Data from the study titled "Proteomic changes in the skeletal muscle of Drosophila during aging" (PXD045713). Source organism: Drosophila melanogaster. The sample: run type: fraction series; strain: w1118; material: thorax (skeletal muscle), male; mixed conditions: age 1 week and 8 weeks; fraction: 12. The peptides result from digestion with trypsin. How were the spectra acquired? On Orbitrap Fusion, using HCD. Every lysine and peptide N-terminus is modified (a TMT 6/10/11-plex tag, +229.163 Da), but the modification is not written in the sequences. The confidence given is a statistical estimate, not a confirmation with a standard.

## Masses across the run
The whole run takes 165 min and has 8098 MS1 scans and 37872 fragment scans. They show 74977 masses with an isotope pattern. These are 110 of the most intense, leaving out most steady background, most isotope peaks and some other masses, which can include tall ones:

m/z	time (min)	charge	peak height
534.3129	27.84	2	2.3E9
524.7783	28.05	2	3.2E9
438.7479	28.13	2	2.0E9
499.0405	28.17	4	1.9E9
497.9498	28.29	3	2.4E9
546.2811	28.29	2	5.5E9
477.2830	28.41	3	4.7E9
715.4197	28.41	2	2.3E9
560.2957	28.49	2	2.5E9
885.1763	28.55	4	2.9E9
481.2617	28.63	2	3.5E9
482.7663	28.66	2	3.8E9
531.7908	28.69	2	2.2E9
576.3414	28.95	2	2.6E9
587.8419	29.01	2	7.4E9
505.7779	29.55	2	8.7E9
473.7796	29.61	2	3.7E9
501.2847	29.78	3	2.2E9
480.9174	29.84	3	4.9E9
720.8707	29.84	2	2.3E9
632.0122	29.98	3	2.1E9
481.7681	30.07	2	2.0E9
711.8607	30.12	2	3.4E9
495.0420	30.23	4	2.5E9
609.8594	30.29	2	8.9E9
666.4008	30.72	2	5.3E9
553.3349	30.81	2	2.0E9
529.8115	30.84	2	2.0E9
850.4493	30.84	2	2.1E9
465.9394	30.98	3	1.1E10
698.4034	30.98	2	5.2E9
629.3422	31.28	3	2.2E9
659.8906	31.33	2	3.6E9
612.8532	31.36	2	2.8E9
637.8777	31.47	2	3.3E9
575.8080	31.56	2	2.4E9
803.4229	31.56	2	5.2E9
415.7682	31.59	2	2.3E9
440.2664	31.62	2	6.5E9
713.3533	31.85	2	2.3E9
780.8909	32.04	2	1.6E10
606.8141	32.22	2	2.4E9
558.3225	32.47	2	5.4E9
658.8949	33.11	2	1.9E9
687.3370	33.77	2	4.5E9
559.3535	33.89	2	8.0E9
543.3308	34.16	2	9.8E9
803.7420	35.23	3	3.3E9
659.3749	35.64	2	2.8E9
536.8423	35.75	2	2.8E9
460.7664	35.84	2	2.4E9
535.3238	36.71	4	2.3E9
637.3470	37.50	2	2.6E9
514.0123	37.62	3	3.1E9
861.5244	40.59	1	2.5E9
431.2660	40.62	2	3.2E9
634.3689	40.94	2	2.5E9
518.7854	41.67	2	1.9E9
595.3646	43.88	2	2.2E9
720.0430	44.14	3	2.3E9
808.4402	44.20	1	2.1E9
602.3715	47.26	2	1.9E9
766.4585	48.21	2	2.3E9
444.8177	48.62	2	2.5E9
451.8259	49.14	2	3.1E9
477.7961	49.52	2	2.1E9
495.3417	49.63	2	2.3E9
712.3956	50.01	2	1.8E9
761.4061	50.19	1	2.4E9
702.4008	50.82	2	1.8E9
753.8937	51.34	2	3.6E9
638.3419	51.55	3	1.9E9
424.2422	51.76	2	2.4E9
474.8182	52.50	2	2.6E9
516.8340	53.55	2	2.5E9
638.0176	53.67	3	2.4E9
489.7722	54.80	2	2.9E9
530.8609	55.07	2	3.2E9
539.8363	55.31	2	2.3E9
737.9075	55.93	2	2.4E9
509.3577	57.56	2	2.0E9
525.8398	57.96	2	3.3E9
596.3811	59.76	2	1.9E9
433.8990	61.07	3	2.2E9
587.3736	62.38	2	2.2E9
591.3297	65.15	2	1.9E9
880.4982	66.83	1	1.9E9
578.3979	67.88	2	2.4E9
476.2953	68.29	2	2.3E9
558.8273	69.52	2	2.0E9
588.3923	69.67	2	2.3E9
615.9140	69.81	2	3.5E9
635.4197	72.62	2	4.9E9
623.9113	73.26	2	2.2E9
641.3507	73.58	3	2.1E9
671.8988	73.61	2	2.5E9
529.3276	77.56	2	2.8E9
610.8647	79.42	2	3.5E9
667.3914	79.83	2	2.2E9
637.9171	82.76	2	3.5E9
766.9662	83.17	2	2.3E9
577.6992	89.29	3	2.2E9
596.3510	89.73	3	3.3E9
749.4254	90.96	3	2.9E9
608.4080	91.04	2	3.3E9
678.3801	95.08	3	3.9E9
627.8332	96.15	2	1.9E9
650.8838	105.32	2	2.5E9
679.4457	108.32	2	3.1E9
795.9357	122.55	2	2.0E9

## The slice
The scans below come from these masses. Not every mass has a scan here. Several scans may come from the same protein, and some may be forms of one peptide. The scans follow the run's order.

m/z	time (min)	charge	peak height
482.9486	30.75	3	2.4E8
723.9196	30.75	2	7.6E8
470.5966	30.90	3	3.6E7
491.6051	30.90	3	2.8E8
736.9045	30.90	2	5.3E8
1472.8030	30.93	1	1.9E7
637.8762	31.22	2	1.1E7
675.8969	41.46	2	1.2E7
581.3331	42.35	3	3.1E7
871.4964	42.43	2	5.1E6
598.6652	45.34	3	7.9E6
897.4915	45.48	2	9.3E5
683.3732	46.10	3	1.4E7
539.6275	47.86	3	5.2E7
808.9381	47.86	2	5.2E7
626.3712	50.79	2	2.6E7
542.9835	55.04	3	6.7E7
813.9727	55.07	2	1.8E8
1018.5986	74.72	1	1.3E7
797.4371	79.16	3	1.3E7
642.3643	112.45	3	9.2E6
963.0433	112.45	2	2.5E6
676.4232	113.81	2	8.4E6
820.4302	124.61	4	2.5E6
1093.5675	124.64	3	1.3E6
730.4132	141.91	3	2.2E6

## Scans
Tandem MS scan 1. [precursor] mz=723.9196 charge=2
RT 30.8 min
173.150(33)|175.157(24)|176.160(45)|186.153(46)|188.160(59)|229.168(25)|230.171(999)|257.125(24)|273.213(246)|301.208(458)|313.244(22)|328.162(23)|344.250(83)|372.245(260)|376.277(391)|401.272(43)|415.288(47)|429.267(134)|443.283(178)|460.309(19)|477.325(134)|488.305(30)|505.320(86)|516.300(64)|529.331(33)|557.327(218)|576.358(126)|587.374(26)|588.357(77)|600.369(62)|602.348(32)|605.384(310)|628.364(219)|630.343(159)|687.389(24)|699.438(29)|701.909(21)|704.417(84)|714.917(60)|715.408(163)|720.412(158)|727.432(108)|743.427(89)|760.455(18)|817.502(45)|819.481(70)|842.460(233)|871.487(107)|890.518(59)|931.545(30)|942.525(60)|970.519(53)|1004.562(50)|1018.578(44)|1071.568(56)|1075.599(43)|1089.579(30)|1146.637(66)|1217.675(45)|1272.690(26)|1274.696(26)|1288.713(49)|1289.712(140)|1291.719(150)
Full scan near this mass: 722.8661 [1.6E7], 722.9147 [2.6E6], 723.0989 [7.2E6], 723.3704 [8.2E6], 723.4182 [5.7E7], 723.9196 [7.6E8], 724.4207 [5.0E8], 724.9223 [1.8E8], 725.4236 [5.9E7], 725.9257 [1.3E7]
Fragment assignments:
376.28	y1
477.33	y2
605.38	y3
720.41	y4
819.48	y5
890.52	y6
1004.56	y7
1075.60	y8
1146.64	y9
301.21	b1
372.25	b2
443.28	b3
557.33	b4
628.36	b5
727.43	b6
842.46	b7
970.52	b8
1071.57	b9
587.37	y3-H2O
588.36	y3-NH3
273.21	a1
344.25	a2
415.29	a3
529.33	a4
600.37	a5
699.44	a6
942.53	a8
714.92	parent-H2O 2+
715.41	parent-NH3 2+
257.13	AAN internal
328.16	AANA internal
230.17	whole tag
Proposed sequence: AAANAVDQTK [99%]
Source protein: RH51979p (CG1648, Q8IGD2)

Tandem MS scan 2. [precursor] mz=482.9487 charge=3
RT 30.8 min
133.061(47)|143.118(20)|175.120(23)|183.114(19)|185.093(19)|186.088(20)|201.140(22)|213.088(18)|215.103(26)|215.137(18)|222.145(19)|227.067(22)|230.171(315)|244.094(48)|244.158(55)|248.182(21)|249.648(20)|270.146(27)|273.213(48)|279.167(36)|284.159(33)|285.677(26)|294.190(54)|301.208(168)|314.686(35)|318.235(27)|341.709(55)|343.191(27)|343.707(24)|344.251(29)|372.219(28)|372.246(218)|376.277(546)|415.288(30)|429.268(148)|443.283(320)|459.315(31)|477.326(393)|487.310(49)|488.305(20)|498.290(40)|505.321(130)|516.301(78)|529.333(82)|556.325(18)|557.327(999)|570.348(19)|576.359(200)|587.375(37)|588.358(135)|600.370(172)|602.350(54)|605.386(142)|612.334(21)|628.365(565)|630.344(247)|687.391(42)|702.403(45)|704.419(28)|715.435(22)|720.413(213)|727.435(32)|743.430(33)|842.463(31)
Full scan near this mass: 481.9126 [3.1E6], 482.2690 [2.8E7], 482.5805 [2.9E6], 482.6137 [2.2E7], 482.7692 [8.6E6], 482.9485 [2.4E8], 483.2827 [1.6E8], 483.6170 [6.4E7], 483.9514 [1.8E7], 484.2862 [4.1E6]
The same neutral mass as scan 1, at another charge and at about the same time. Recurring here: that scan's b4, b5, b6, b7, y1, y2, y3 and y4.
Fragment assignments:
376.28	y1
477.33	y2
605.39	y3
720.41	y4
301.21	b1
372.25	b2
443.28	b3
557.33	b4
628.37	b5
727.44	b6
842.46	b7
459.32	y2-H2O
587.38	y3-H2O
588.36	y3-NH3
294.19	y3-H2O 2+
702.40	y4-H2O
273.21	a1
344.25	a2
415.29	a3
529.33	a4
600.37	a5
186.09	AN internal
215.10	VD internal
244.09	DQ internal
230.17	whole tag
Proposed sequence: AAANAVDQTK [99%]
Source protein: RH51979p (CG1648, Q8IGD2)

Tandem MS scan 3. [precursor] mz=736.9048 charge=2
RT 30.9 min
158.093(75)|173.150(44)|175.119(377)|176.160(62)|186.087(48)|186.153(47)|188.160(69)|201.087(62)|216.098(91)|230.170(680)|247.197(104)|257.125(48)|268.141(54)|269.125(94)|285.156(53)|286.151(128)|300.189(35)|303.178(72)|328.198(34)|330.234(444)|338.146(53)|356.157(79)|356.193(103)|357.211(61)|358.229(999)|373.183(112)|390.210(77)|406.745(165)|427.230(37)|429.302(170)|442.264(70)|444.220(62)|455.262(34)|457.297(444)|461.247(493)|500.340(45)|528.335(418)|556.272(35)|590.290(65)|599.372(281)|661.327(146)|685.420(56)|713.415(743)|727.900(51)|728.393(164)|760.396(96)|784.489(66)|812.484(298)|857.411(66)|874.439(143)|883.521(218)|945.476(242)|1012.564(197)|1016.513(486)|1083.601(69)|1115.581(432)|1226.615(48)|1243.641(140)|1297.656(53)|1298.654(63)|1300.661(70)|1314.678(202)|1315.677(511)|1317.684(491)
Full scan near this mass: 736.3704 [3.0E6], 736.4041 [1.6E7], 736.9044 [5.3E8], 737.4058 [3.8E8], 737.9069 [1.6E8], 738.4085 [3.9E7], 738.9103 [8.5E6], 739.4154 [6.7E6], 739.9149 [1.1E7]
Fragment assignments:
175.12	y1
303.18	y2
390.21	y3
461.25	y4
590.29	y5
661.33	y6
760.40	y7
874.44	y8
945.48	y9
1016.51	y10
1115.58	y11
358.23	b1
457.30	b2
528.34	b3
599.37	b4
713.42	b5
812.48	b6
883.52	b7
1012.56	b8
1083.60	b9
158.09	y1-NH3
286.15	y2-NH3
373.18	y3-NH3
444.22	y4-NH3
857.41	y8-NH3
330.23	a1
429.30	a2
500.34	a3
685.42	a5
784.49	a6
727.90	parent-H2O 2+
728.39	parent-NH3 2+
186.09	AN internal
201.09	AE internal
216.10	SQ internal
257.13	AAN internal
285.16	ANV internal
356.19	VAAN internal
230.17	whole tag
Proposed sequence: QVAANVAEASQR [99%]
Source protein: RH51979p (CG1648, Q8IGD2)

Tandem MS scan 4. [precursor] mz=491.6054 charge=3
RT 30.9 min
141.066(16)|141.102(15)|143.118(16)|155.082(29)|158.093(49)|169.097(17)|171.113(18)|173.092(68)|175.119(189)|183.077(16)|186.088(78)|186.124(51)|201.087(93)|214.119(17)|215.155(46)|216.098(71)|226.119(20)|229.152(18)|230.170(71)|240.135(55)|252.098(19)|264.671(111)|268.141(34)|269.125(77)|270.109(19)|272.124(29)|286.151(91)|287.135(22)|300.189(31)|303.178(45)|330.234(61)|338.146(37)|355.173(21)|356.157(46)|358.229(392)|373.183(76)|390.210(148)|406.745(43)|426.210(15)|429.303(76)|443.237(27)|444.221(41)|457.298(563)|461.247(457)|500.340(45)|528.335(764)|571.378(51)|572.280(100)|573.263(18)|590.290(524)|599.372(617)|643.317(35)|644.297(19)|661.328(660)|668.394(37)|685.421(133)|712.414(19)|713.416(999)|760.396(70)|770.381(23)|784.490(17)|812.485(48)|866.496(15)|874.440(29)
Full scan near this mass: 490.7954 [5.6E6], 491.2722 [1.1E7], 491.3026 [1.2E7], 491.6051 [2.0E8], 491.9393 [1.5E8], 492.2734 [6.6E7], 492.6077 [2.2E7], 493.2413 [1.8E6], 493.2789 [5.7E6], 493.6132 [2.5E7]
The same neutral mass as scan 3, in a different charge state and at about the same time. Recurring here: that scan's y1, y2, y3, y4, y5, y6, y7 and y8.
Fragment assignments:
175.12	y1
303.18	y2
390.21	y3
461.25	y4
590.29	y5
661.33	y6
760.40	y7
874.44	y8
358.23	b1
457.30	b2
528.34	b3
599.37	b4
713.42	b5
812.49	b6
158.09	y1-NH3
286.15	y2-NH3
373.18	y3-NH3
443.24	y4-H2O
444.22	y4-NH3
572.28	y5-H2O
573.26	y5-NH3
287.14	y5-NH3 2+
643.32	y6-H2O
644.30	y6-NH3
866.50	b7-NH3
330.23	a1
429.30	a2
500.34	a3
571.38	a4
685.42	a5
784.49	a6
143.12	VA-CO internal
171.11	VA internal
173.09	AE-CO internal
183.08	AE-H2O internal
186.09	AN internal
186.12	NV-CO internal
201.09	AE internal
214.12	NV internal
216.10	SQ internal
272.12	AEA internal
230.17	whole tag
Proposed sequence: QVAANVAEASQR [99%]
Source protein: RH51979p (CG1648, Q8IGD2)

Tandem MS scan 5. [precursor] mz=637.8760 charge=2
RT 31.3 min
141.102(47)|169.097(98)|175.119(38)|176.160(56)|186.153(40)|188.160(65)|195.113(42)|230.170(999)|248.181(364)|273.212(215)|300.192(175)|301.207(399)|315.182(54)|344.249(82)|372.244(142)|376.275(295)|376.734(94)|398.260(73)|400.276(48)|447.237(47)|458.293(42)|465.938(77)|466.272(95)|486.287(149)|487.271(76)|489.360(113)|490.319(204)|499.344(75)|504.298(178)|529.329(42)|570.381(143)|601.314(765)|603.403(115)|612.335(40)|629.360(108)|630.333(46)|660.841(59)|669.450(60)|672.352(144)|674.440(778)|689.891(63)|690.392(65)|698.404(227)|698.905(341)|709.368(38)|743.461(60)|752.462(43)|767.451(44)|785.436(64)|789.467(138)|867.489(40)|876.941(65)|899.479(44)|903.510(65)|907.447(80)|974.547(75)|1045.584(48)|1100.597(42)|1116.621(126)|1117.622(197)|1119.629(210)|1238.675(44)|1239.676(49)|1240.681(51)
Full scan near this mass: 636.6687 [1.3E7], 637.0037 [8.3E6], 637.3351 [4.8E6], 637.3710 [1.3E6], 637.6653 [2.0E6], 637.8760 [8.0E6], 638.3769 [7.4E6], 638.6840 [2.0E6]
Fragment assignments:
376.28	y1
490.32	y2
603.40	y3
674.44	y4
789.47	y5
903.51	y6
974.55	y7
301.21	b1
372.24	b2
486.29	b3
601.31	b4
672.35	b5
785.44	b6
899.48	b7
273.21	a1
344.25	a2
458.29	a3
629.36	parent-NH3 2+
230.17	whole tag
Proposed sequence: AANDAINK [99%]
Source protein: RH51979p (CG1648, Q8IGD2)

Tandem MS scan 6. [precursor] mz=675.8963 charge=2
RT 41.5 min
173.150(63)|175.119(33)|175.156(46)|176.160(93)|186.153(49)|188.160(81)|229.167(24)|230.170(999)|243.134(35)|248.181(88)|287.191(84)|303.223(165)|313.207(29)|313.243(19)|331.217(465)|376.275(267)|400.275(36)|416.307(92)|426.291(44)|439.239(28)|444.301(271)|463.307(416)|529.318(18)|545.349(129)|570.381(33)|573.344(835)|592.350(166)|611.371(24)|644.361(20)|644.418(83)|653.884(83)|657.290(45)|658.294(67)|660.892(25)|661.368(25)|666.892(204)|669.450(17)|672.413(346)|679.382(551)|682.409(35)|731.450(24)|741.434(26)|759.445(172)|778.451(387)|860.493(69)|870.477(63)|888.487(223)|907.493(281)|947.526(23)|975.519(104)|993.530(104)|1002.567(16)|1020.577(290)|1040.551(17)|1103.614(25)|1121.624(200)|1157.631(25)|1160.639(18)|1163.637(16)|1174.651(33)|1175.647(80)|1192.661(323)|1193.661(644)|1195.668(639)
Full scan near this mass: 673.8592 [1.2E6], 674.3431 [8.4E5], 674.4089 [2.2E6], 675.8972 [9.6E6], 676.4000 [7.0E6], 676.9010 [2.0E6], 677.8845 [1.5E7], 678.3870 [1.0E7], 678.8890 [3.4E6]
Fragment assignments:
376.28	y1
463.31	y2
592.35	y3
679.38	y4
778.45	y5
907.49	y6
1020.58	y7
331.22	b1
444.30	b2
573.34	b3
672.41	b4
759.45	b5
888.49	b6
975.52	b7
661.37	y4-H2O
1002.57	y7-H2O
426.29	b2-H2O
741.43	b5-H2O
870.48	b6-H2O
303.22	a1
416.31	a2
545.35	a3
644.42	a4
731.45	a5
860.49	a6
947.53	a7
666.89	parent-H2O 2+
243.13	LE internal
230.17	whole tag
Proposed sequence: TLEVSESK [99%]
Source protein: Solute carrier organic anion transporter family member 74D (Oatp74D, Q9VVH9)

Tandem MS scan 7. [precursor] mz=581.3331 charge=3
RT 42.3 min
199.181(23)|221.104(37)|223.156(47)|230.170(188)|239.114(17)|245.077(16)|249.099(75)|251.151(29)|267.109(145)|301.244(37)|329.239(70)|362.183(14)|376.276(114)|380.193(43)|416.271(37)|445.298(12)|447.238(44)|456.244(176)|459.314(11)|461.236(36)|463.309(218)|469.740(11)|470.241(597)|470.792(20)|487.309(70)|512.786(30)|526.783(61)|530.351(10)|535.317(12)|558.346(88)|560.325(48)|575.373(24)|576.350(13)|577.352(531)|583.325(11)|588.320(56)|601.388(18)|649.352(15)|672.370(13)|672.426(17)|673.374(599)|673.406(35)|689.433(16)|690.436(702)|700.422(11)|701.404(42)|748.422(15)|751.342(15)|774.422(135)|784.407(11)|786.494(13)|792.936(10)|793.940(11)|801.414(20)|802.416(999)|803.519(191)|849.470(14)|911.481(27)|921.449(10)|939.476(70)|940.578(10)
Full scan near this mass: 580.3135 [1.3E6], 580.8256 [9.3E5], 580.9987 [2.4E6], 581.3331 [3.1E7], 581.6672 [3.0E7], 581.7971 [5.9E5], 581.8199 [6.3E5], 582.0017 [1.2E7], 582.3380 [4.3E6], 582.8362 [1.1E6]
Fragment assignments:
376.28	y1
463.31	y2
577.35	y3
690.44	y4
803.52	y5
940.58	y6
470.79	y6 2+
535.32	y7 2+
329.24	b1
416.27	b2
487.31	b3
558.35	b4
673.37	b5
802.42	b6
939.48	b7
470.24	b7 2+
526.78	b8 2+
583.33	b9 2+
445.30	y2-H2O
223.16	y2-H2O 2+
560.33	y3-NH3
672.43	y4-H2O
673.41	y4-NH3
786.49	y5-NH3
784.41	b6-H2O
461.24	b7-H2O 2+
301.24	a1
459.31	a3
530.35	a4
774.42	a6
911.48	a7
239.11	EH-CO internal
245.08	DE internal
249.10	EH-H2O internal
251.15	HI internal
267.11	EH internal
362.18	EHI-H2O internal
380.19	EHI internal
230.17	whole tag
Proposed sequence: VSAADEHIINSK [99%]
Source protein: RNA-binding protein squid (sqd, Q08473)

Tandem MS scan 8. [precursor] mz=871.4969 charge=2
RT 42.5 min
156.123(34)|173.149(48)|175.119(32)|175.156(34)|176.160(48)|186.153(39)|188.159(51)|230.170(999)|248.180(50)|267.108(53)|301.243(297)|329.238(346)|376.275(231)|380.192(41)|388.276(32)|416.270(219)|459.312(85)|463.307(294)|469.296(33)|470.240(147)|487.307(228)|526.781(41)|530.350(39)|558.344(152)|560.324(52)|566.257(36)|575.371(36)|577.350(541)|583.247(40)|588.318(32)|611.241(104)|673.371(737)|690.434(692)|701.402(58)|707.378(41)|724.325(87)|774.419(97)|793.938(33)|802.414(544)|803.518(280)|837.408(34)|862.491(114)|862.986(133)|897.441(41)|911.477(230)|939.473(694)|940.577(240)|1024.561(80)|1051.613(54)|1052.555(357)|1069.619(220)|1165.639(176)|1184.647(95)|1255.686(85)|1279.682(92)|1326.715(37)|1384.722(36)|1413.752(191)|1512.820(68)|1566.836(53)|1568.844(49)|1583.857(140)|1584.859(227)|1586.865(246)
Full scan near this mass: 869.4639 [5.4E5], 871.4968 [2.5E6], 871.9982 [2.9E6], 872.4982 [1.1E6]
Same neutral mass as scan 7, in a different charge state and at about the same time. The peaks in common include scan 7's b7 2+, b8 2+, y1, y2, y3, y4, y5 and y6.
Fragment assignments:
376.28	y1
463.31	y2
577.35	y3
690.43	y4
803.52	y5
940.58	y6
1069.62	y7
1184.65	y8
1255.69	y9
1326.72	y10
1413.75	y11
707.38	y11 2+
329.24	b1
416.27	b2
487.31	b3
558.34	b4
673.37	b5
802.41	b6
939.47	b7
470.24	b7 2+
1052.56	b8
526.78	b8 2+
1165.64	b9
1279.68	b10
560.32	y3-NH3
1051.61	y7-H2O
469.30	b3-H2O
301.24	a1
388.28	a2
459.31	a3
530.35	a4
774.42	a6
911.48	a7
1024.56	a8
862.49	parent-H2O 2+
862.99	parent-NH3 2+
267.11	EH internal
380.19	EHI internal
230.17	whole tag
Proposed sequence: VSAADEHIINSK [99%]
Source protein: RNA-binding protein squid (sqd, Q08473)

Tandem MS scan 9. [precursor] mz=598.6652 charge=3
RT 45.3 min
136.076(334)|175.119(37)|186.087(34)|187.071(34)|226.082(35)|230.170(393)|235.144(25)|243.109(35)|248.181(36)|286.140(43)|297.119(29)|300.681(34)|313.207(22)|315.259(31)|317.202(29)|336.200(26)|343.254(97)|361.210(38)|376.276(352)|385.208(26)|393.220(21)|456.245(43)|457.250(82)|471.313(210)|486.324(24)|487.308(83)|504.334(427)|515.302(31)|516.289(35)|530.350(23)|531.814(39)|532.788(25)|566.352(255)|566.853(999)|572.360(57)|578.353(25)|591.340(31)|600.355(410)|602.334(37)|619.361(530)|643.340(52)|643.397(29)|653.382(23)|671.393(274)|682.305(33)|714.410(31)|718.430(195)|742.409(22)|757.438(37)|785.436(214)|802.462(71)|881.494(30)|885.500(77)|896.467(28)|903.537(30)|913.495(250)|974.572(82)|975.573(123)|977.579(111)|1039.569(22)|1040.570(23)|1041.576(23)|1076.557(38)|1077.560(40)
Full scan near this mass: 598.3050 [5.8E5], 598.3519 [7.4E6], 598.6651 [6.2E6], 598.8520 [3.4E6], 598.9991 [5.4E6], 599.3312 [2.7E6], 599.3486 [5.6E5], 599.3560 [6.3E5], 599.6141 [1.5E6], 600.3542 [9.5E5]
Fragment assignments:
376.28	y1
504.33	y2
619.36	y3
718.43	y4
881.49	y5
343.25	b1
471.31	b2
600.36	b3
671.39	b4
785.44	b5
913.50	b6
1076.56	b7
486.32	y2-H2O
487.31	y2-NH3
602.33	y3-NH3
653.38	b4-H2O
896.47	b6-NH3
315.26	a1
572.36	a3
643.40	a4
757.44	a5
885.50	a6
186.09	AN internal
243.11	NQ internal
136.08	imm. Y
230.17	whole tag
1077.56	b7 13C
Proposed sequence: LQEANQYVDQK [99%]
Source protein: RH51979p (CG1648, Q8IGD2)

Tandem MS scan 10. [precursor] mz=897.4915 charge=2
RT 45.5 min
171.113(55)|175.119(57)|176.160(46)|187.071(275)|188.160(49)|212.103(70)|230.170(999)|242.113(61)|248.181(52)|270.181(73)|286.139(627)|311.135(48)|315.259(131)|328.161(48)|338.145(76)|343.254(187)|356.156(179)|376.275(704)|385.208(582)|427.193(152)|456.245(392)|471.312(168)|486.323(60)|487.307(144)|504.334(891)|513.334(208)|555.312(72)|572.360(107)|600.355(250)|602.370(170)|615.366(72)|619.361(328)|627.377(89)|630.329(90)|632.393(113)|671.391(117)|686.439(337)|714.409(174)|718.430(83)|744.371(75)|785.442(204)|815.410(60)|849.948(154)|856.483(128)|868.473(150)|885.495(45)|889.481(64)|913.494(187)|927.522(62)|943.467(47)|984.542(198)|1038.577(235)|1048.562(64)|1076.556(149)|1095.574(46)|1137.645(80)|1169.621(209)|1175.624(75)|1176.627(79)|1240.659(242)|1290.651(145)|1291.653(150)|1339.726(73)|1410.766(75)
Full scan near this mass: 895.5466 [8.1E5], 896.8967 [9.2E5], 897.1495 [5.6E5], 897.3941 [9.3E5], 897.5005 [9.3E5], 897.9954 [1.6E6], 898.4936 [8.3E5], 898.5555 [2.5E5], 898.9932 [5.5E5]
The same neutral mass as scan 9, in a different charge state and at about the same time. Shared peaks include that scan's b4, b5, b6, b7, y1, y2, y3 and y4.
Fragment assignments:
376.28	y1
504.33	y2
619.36	y3
718.43	y4
343.25	b1
471.31	b2
600.36	b3
671.39	b4
785.44	b5
913.49	b6
1076.56	b7
1175.62	b8
1290.65	b9
486.32	y2-H2O
487.31	y2-NH3
1176.63	y8-H2O
315.26	a1
572.36	a3
885.50	a6
1048.56	a7
230.17	whole tag
1291.65	b9 13C
Proposed sequence: LQEANQYVDQK [99%]
Source protein: RH51979p (CG1648, Q8IGD2)

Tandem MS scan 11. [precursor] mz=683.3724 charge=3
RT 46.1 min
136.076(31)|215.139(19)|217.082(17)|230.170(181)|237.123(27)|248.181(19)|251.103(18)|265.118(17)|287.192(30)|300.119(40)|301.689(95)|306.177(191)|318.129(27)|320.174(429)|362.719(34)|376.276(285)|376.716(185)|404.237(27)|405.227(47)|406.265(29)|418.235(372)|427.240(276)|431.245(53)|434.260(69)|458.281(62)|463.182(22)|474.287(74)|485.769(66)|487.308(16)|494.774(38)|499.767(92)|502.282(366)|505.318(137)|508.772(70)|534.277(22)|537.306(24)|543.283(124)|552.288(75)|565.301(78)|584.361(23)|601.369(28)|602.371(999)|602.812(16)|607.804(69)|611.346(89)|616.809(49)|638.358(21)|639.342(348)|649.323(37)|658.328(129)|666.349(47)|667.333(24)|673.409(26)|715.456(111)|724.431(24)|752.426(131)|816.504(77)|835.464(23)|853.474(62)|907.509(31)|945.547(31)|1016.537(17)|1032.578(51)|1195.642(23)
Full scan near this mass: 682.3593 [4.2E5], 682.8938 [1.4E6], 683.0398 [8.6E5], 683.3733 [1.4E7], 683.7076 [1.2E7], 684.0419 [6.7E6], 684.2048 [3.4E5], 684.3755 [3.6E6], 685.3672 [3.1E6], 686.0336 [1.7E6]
Fragment assignments:
376.28	y1
505.32	y2
602.37	y3
301.69	y3 2+
715.46	y4
816.50	y5
945.55	y6
1032.58	y7
1195.64	y8
431.25	b2
502.28	b3
639.34	b4
320.17	b4 2+
752.43	b5
376.72	b5 2+
853.47	b6
427.24	b6 2+
1016.54	b7
508.77	b7 2+
552.29	b8 2+
616.81	b9 2+
667.33	b10 2+
487.31	y2-H2O
584.36	y3-H2O
835.46	b6-H2O
418.24	b6-H2O 2+
499.77	b7-H2O 2+
543.28	b8-H2O 2+
607.80	b9-H2O 2+
658.33	b10-H2O 2+
474.29	a3
611.35	a4
724.43	a5
215.14	LT internal
217.08	SE internal
237.12	TY-CO internal
251.10	YS internal
265.12	TY internal
300.12	SET-H2O internal
318.13	SET internal
136.08	imm. Y
230.17	whole tag
Proposed sequence: SNAHLTYSETLPEK [99%]
Source protein: Sphingosine-1-phosphate lyase (Sply, Q9V7Y2)

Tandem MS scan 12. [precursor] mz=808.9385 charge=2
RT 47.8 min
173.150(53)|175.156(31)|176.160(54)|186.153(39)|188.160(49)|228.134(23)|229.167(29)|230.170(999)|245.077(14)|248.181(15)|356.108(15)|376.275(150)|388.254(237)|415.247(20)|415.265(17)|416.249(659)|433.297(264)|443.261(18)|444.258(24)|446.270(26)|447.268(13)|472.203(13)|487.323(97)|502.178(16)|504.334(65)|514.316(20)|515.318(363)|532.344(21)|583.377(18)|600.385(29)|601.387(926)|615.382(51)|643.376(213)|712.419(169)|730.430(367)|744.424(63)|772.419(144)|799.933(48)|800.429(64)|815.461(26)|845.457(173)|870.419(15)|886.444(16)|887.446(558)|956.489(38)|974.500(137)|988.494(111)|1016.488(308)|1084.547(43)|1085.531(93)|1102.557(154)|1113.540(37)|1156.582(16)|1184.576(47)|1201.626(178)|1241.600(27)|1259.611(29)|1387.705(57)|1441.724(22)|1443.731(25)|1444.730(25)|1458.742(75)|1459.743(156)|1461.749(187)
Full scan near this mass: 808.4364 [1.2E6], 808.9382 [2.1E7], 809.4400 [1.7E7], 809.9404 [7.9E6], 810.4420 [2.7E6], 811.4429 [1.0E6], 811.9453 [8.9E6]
Fragment assignments:
376.28	y1
433.30	y2
504.33	y3
601.39	y4
730.43	y5
845.46	y6
974.50	y7
1102.56	y8
1201.63	y9
416.25	b1
515.32	b2
643.38	b3
772.42	b4
887.45	b5
1016.49	b6
1113.54	b7
1184.58	b8
1241.60	b9
583.38	y4-H2O
712.42	y5-H2O
956.49	y7-H2O
1084.55	y8-H2O
1085.53	y8-NH3
870.42	b5-NH3
388.25	a1
487.32	a2
615.38	a3
744.42	a4
988.49	a6
1156.58	a8
799.93	parent-H2O 2+
800.43	parent-NH3 2+
228.13	VQ internal
245.08	ED internal
472.20	VQED internal
502.18	QEDE internal
230.17	whole tag
Proposed sequence: WVQEDEPAGK [99%]
Source protein: Ubiquitin carboxyl-terminal hydrolase (Uch-L5, Q9XZ61)

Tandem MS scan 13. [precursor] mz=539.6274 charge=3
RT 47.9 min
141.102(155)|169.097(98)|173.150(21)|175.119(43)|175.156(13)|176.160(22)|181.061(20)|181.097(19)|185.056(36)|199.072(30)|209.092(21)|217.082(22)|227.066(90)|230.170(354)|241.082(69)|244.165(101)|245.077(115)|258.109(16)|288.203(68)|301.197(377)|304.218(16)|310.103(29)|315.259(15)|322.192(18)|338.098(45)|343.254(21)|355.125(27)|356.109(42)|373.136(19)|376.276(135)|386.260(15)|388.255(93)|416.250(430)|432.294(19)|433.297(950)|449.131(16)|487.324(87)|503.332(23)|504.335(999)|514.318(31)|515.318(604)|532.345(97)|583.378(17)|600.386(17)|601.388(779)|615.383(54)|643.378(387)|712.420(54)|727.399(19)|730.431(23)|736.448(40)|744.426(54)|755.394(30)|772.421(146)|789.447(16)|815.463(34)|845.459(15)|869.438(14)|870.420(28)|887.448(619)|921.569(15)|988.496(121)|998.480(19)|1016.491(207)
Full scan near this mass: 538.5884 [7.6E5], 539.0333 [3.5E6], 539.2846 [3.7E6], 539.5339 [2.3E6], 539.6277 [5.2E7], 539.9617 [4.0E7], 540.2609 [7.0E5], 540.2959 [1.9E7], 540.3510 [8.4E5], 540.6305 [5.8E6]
The same neutral mass as scan 12, in a different charge state and at about the same time. Shared peaks include scan 12's b5, b6, y1, y2, y3, y4, y5 and y6.
Fragment assignments:
376.28	y1
433.30	y2
504.34	y3
601.39	y4
301.20	y4 2+
730.43	y5
845.46	y6
416.25	b1
515.32	b2
643.38	b3
772.42	b4
887.45	b5
1016.49	b6
583.38	y4-H2O
712.42	y5-H2O
755.39	b4-NH3
869.44	b5-H2O
870.42	b5-NH3
998.48	b6-H2O
388.26	a1
487.32	a2
615.38	a3
744.43	a4
988.50	a6
141.10	PA-CO internal
169.10	PA internal
217.08	ED-CO internal
227.07	ED-H2O internal
245.08	ED internal
258.11	QE internal
355.13	QED-H2O internal
373.14	QED internal
230.17	whole tag
Proposed sequence: WVQEDEPAGK [99%]
Source protein: Ubiquitin carboxyl-terminal hydrolase (Uch-L5, Q9XZ61)

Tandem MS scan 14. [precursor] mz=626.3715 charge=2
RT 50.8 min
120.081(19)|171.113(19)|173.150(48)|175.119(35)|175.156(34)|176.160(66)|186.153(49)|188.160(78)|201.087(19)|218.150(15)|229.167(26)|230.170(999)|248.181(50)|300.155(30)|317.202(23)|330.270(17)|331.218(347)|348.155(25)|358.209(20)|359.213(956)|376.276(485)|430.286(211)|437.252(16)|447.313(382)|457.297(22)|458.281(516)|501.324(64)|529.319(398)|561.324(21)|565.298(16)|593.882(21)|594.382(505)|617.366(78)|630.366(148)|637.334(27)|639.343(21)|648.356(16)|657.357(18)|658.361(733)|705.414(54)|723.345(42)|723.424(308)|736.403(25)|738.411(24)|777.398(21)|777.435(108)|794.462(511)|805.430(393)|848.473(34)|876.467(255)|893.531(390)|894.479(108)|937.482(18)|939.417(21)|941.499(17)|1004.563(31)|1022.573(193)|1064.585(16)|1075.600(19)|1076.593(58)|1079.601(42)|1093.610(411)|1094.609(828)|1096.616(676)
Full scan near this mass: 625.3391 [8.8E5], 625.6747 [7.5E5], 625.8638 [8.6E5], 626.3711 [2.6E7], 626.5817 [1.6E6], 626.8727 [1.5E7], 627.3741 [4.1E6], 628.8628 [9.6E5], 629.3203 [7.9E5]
Fragment assignments:
376.28	y1
447.31	y2
594.38	y3
723.42	y4
794.46	y5
893.53	y6
359.21	b1
458.28	b2
529.32	b3
658.36	b4
805.43	b5
876.47	b6
705.41	y4-H2O
777.44	y5-NH3
331.22	a1
430.29	a2
501.32	a3
630.37	a4
848.47	a6
617.37	parent-H2O 2+
171.11	VA internal
201.09	AE internal
300.16	VAE internal
348.16	AEF internal
120.08	imm. F
230.17	whole tag
Proposed sequence: EVAEFAK [99%]
Source protein: Probable beta-hexosaminidase fdl (fdl, Q8WSF3)

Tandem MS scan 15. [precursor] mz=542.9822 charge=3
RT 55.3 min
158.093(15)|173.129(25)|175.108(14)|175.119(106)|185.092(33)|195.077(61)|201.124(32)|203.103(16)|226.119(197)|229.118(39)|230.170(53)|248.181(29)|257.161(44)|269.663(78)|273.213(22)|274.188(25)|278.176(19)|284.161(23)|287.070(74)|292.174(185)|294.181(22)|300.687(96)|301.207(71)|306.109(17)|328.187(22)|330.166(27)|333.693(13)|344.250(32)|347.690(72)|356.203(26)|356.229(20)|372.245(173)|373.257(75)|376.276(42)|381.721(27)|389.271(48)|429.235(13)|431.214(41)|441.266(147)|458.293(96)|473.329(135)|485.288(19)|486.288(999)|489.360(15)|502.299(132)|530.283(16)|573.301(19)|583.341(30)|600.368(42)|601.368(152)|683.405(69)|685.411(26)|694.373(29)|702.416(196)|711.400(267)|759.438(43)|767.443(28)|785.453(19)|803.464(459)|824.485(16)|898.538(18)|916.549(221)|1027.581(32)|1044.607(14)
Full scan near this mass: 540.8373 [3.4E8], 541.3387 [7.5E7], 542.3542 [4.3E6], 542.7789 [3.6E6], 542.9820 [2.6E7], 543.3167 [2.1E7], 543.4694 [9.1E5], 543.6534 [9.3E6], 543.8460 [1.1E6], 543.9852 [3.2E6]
Fragment assignments:
175.12	y1
274.19	y2
373.26	y3
502.30	y4
601.37	y5
702.42	y6
803.46	y7
916.55	y8
1044.61	y9
301.21	b1
372.25	b2
486.29	b3
583.34	b4
711.40	b5
824.49	b6
158.09	y1-NH3
257.16	y2-NH3
356.23	y3-NH3
785.45	y7-H2O
898.54	y8-H2O
1027.58	y9-NH3
694.37	b5-NH3
273.21	a1
344.25	a2
458.29	a3
683.41	a5
173.13	TV-CO internal
175.11	TT-CO internal
185.09	TT-H2O internal
201.12	TV internal
203.10	TT internal
226.12	PQ internal
229.12	VE internal
328.19	VEV internal
330.17	TVE internal
429.24	TVEV internal
431.21	TTVE internal
230.17	whole tag
Proposed sequence: AANPQITTVEVVR [99%]
Source protein: Mitochondrial transcription factor A, isoform B (TFAM, Q86BR8)

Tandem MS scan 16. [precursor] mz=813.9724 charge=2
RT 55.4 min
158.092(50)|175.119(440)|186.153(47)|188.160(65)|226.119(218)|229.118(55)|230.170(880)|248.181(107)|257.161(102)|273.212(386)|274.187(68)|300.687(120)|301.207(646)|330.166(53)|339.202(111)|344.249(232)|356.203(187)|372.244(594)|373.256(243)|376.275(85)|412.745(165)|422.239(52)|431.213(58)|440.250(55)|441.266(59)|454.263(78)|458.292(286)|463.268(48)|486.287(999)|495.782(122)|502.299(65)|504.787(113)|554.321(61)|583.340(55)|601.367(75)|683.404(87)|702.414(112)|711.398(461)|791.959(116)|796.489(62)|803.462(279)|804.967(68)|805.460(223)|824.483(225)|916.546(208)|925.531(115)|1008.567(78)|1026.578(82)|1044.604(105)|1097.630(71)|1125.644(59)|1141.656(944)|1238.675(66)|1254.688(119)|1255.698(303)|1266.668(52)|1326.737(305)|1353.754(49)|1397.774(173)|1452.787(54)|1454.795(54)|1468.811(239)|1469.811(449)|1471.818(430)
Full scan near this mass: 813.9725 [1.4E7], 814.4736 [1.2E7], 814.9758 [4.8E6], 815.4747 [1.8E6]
The same neutral mass as scan 15, in a different charge state and at about the same time. Shared peaks include scan 15's y2, y3, y4, y5, y6, y7, y8 and y9.
Fragment assignments:
175.12	y1
274.19	y2
373.26	y3
502.30	y4
601.37	y5
702.41	y6
803.46	y7
916.55	y8
1044.60	y9
1141.66	y10
1255.70	y11
1326.74	y12
301.21	b1
372.24	b2
486.29	b3
583.34	b4
711.40	b5
824.48	b6
925.53	b7
1026.58	b8
1125.64	b9
1254.69	b10
1353.75	b11
158.09	y1-NH3
257.16	y2-NH3
1238.68	y11-NH3
1008.57	b8-H2O
273.21	a1
344.25	a2
458.29	a3
683.40	a5
796.49	a6
804.97	parent-H2O 2+
805.46	parent-NH3 2+
226.12	PQ internal
229.12	VE internal
330.17	TVE internal
339.20	PQI internal
431.21	TTVE internal
440.25	PQIT internal
230.17	whole tag
Proposed sequence: AANPQITTVEVVR [99%]
Source protein: Mitochondrial transcription factor A, isoform B (TFAM, Q86BR8)

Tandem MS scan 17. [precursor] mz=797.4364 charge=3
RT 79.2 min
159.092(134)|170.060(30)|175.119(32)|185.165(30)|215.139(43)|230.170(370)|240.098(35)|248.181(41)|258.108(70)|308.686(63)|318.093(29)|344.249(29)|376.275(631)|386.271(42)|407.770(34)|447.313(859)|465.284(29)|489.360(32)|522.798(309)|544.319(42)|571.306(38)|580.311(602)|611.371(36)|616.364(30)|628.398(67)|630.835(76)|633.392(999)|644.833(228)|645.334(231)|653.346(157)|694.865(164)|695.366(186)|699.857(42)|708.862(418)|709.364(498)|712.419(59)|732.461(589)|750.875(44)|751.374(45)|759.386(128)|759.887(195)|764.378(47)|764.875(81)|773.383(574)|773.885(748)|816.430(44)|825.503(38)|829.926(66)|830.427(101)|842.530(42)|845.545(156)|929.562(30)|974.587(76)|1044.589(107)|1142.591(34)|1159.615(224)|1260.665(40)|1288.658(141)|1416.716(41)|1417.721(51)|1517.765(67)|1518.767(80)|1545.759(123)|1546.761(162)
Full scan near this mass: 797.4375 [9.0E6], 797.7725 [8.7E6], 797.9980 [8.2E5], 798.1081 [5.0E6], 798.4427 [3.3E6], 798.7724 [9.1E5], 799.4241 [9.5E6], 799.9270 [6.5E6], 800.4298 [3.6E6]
Fragment assignments:
376.28	y1
447.31	y2
633.39	y3
732.46	y4
845.55	y5
974.59	y6
386.27	b1
628.40	b3
842.53	b5
929.56	b6
465.28	b6 2+
1044.59	b7
522.80	b7 2+
1159.62	b8
580.31	b8 2+
1288.66	b9
644.83	b9 2+
1416.72	b10
708.86	b10 2+
1545.76	b11
773.38	b11 2+
829.93	b12 2+
616.36	y3-NH3
308.69	y3-NH3 2+
611.37	b3-NH3
712.42	b4-NH3
825.50	b5-NH3
1142.59	b8-NH3
571.31	b8-H2O 2+
699.86	b10-H2O 2+
764.38	b11-H2O 2+
764.88	b11-NH3 2+
1260.67	a9
1517.77	a11
215.14	TL internal
240.10	EQ-H2O internal
258.11	EQ internal
318.09	SDD internal
159.09	imm. W
230.17	whole tag
645.33	b9 2+ 13C
709.36	b10 2+ 13C
773.89	b11 2+ 13C
830.43	b12 2+ 13C
1417.72	b10 13C
1518.77	a11 13C
1546.76	b11 13C
Proposed sequence: RIETLSDDEQEIVWAK [99%]
Source protein: FI17814p1 (plx, E1JJ52)

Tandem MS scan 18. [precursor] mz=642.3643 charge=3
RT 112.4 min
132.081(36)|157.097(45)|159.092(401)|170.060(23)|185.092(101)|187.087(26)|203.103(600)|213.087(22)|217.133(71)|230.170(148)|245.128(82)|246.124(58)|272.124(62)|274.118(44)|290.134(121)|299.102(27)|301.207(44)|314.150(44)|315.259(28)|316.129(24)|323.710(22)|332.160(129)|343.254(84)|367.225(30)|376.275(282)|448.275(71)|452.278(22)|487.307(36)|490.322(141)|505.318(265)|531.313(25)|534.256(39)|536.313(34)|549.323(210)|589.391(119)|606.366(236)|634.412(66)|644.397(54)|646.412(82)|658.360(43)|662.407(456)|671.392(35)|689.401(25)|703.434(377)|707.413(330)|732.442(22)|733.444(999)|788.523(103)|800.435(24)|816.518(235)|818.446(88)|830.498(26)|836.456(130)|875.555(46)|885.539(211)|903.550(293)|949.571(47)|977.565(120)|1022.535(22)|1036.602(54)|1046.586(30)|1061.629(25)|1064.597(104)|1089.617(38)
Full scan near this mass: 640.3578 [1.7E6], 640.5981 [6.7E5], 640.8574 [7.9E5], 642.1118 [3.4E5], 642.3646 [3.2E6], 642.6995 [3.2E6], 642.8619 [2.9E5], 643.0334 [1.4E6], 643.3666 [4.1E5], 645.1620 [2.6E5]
Fragment assignments:
376.28	y1
505.32	y2
606.37	y3
707.41	y4
836.46	y5
1022.54	y6
343.25	b1
490.32	b2
589.39	b3
646.41	b4
703.43	b5
816.52	b6
903.55	b7
487.31	y2-H2O
689.40	y4-H2O
818.45	y5-H2O
885.54	b7-H2O
315.26	a1
788.52	a6
875.56	a7
157.10	VG internal
185.09	TT-H2O internal
203.10	TT internal
246.12	SW-CO internal
274.12	SW internal
316.13	WE internal
159.09	imm. W
230.17	whole tag
Proposed sequence: LFVGGLSWETTEK [99%]
Source protein: RNA-binding protein squid (sqd, Q08473)

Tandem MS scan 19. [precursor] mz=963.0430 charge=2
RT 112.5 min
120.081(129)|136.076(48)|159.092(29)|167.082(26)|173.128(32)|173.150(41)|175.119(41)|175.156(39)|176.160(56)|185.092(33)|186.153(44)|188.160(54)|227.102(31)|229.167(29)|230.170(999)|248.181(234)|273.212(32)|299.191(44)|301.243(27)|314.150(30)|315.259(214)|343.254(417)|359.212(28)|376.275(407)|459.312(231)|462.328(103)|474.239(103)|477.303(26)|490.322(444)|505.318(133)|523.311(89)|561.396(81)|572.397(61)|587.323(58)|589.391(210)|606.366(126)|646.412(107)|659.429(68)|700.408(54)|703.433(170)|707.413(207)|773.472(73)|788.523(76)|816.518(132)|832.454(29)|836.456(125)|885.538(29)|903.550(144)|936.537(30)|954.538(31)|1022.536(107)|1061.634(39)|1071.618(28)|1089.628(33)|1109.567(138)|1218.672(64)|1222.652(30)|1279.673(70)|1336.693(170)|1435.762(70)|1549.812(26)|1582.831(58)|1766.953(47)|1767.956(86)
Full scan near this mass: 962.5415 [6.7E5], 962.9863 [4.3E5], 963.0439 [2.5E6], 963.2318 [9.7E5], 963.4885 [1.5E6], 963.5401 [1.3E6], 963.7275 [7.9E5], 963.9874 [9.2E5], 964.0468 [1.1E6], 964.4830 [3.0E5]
Same neutral mass as scan 18, in a different charge state and at about the same time. Shared peaks include scan 18's b6, b7, y1, y2, y3, y4, y5 and y6.
Fragment assignments:
376.28	y1
505.32	y2
606.37	y3
707.41	y4
836.46	y5
1022.54	y6
1109.57	y7
1222.65	y8
1279.67	y9
1336.69	y10
1435.76	y11
1582.83	y12
343.25	b1
490.32	b2
589.39	b3
646.41	b4
703.43	b5
816.52	b6
903.55	b7
1089.63	b8
1218.67	b9
1549.81	b12
885.54	b7-H2O
1071.62	b8-H2O
315.26	a1
462.33	a2
561.40	a3
788.52	a6
1061.63	a8
120.08	imm. F
159.09	imm. W
230.17	whole tag
Proposed sequence: LFVGGLSWETTEK [99%]
Source protein: RNA-binding protein squid (sqd, Q08473)

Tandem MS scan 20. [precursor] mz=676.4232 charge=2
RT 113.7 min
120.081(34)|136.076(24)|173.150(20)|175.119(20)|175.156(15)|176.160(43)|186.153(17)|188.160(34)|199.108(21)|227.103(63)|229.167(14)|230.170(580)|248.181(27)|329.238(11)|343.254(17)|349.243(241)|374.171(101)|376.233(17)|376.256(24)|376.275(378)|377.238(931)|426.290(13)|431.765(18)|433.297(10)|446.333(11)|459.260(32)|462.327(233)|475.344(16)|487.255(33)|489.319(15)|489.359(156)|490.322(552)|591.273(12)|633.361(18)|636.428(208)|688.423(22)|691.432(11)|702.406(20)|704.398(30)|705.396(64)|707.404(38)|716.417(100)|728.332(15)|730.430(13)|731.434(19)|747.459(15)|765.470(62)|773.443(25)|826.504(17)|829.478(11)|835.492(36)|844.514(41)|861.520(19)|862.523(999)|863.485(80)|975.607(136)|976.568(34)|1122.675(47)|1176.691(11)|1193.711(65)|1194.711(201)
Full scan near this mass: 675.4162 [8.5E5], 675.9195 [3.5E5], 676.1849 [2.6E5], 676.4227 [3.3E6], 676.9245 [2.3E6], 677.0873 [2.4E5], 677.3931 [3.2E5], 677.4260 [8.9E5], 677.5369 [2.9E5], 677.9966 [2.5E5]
Fragment assignments:
376.28	y1
489.36	y2
636.43	y3
765.47	y4
862.52	y5
431.77	y5 2+
975.61	y6
377.24	b1
490.32	b2
716.42	b4
863.49	b5
976.57	b6
747.46	y4-H2O
844.51	y5-H2O
349.24	a1
462.33	a2
688.42	a4
835.49	a5
199.11	PE-CO internal
227.10	PE internal
374.17	PEF internal
487.26	IPEF internal
120.08	imm. F
230.17	whole tag
Proposed sequence: FIPEFIK [99%]
Source protein: Dolichol-phosphate mannosyltransferase subunit 1 (Dpm1, Q9VIU7)

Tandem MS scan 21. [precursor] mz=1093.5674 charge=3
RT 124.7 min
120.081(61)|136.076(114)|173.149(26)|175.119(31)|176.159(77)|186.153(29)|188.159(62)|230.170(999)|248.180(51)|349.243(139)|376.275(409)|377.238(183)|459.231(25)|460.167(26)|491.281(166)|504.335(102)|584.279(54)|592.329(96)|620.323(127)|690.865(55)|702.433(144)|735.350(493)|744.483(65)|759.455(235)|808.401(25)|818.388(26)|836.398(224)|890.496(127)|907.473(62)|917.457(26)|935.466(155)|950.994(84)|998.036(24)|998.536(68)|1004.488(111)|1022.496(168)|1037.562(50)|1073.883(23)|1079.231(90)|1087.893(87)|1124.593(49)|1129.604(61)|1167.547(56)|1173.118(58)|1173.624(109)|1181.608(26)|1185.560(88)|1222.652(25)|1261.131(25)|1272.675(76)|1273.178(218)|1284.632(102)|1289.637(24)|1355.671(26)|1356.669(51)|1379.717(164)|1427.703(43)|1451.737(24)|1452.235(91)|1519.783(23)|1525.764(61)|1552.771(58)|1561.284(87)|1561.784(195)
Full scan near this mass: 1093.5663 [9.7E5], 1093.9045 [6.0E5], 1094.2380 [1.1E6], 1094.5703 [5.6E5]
Fragment assignments:
376.28	y1
504.34	y2
702.43	y4
759.46	y5
890.50	y6
1037.56	y7
1124.59	y8
1379.72	y11
998.04	y17 2+
1272.68	y22 2+
1451.74	y25 2+
377.24	b1
491.28	b2
620.32	b3
735.35	b4
836.40	b5
935.47	b6
1022.50	b7
1185.56	b8
1284.63	b9
1355.67	b10
818.39	b5-H2O
917.46	b6-H2O
1004.49	b7-H2O
1167.55	b8-H2O
349.24	a1
592.33	a3
808.40	a5
907.47	a6
1087.89	parent-NH3 3+
460.17	NEDT internal
120.08	imm. F
136.08	imm. Y
230.17	whole tag
1273.18	y22 2+ 13C
Proposed sequence: FNEDTVSYVAAGIFRPGTSFMGPTQK [99%]
Source protein: FI02859p (CG12338-RA, B5RIJ4)

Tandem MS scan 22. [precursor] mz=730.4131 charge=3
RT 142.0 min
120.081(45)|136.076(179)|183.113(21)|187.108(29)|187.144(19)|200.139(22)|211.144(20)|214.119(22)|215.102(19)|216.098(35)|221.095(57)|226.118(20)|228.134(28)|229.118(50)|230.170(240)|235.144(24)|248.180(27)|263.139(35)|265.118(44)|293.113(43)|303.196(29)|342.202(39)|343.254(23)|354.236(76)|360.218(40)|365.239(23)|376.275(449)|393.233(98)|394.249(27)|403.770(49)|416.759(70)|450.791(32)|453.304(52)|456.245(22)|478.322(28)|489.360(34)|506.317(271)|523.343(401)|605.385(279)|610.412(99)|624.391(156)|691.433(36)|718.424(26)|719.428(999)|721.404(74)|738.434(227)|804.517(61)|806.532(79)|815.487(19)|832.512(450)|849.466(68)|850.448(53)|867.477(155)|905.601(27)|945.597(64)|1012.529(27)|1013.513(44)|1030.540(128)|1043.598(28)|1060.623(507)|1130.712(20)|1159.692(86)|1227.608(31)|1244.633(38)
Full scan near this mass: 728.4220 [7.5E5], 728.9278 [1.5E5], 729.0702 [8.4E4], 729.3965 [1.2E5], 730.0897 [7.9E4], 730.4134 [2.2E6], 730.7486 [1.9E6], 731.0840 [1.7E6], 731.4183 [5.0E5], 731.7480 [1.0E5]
Fragment assignments:
376.28	y1
523.34	y2
624.39	y3
738.43	y4
867.48	y5
1030.54	y6
1244.63	y8
393.23	b1
506.32	b2
605.39	b3
719.43	b4
832.51	b5
945.60	b6
1060.62	b7
1159.69	b8
721.40	y4-NH3
849.47	y5-H2O
850.45	y5-NH3
1012.53	y6-H2O
1013.51	y6-NH3
1227.61	y8-NH3
815.49	b5-NH3
1043.60	b7-NH3
365.24	a1
478.32	a2
691.43	a4
804.52	a5
187.11	DV-CO internal
200.14	NI-CO internal
214.12	VN internal
215.10	DV internal
216.10	NT internal
228.13	NI internal
229.12	ID internal
235.14	VY-CO internal
263.14	VY internal
265.12	YE-CO internal
293.11	YE internal
342.20	IID internal
456.25	NIID internal
120.08	imm. F
136.08	imm. Y
230.17	whole tag
Proposed sequence: YIVNIIDVYENTFK [99%]
Source protein: MAP kinase-activated protein kinase 2 (MAPk-Ak2, P49071)

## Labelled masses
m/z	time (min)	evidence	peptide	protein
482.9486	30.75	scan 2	AAANAVDQTK	RH51979p (Q8IGD2)
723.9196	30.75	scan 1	AAANAVDQTK	RH51979p (Q8IGD2)
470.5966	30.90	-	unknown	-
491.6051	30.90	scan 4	QVAANVAEASQR	RH51979p (Q8IGD2)
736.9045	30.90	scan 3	QVAANVAEASQR	RH51979p (Q8IGD2)
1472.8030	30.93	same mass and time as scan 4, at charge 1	QVAANVAEASQR	RH51979p (Q8IGD2)
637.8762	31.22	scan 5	AANDAINK	RH51979p (Q8IGD2)
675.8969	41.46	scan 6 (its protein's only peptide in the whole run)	TLEVSESK	Oatp74D (rests on one peptide)
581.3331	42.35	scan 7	VSAADEHIINSK	sqd
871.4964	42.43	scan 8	VSAADEHIINSK	sqd
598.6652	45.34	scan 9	LQEANQYVDQK	RH51979p (Q8IGD2)
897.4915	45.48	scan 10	LQEANQYVDQK	RH51979p (Q8IGD2)
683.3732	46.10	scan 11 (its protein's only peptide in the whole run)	SNAHLTYSETLPEK	Sply (rests on one peptide)
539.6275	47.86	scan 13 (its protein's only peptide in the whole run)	WVQEDEPAGK	Uch-L5 (rests on one peptide)
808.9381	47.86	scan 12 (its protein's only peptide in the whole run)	WVQEDEPAGK	Uch-L5 (rests on one peptide)
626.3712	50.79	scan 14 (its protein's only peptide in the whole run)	EVAEFAK	fdl (rests on one peptide)
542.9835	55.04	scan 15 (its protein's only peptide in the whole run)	AANPQITTVEVVR	TFAM (rests on one peptide)
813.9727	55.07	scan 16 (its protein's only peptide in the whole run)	AANPQITTVEVVR	TFAM (rests on one peptide)
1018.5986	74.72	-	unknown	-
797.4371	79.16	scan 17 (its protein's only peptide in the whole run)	RIETLSDDEQEIVWAK	plx (rests on one peptide)
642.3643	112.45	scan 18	LFVGGLSWETTEK	sqd
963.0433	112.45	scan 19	LFVGGLSWETTEK	sqd
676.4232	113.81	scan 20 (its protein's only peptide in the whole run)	FIPEFIK	Dpm1 (rests on one peptide)
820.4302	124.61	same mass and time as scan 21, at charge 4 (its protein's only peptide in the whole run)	FNEDTVSYVAAGIFRPGTSFMGPTQK	FI02859p (B5RIJ4) (rests on one peptide)
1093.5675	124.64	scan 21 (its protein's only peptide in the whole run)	FNEDTVSYVAAGIFRPGTSFMGPTQK	FI02859p (B5RIJ4) (rests on one peptide)
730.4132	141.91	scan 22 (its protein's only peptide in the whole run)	YIVNIIDVYENTFK	MAPk-Ak2 (rests on one peptide)

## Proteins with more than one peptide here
- Scans 1, 2, 3, 4, 5, 9 and 10: 4 peptides of RH51979p (CG1648, Q8IGD2). These scans cover residues 131-152, 154-161 and 196-206 of its 241 residues.
- Scans 7, 8, 18 and 19: 2 peptides of RNA-binding protein squid (sqd, Q08473). These scans cover residues 58-70 and 113-124 of its 344 residues.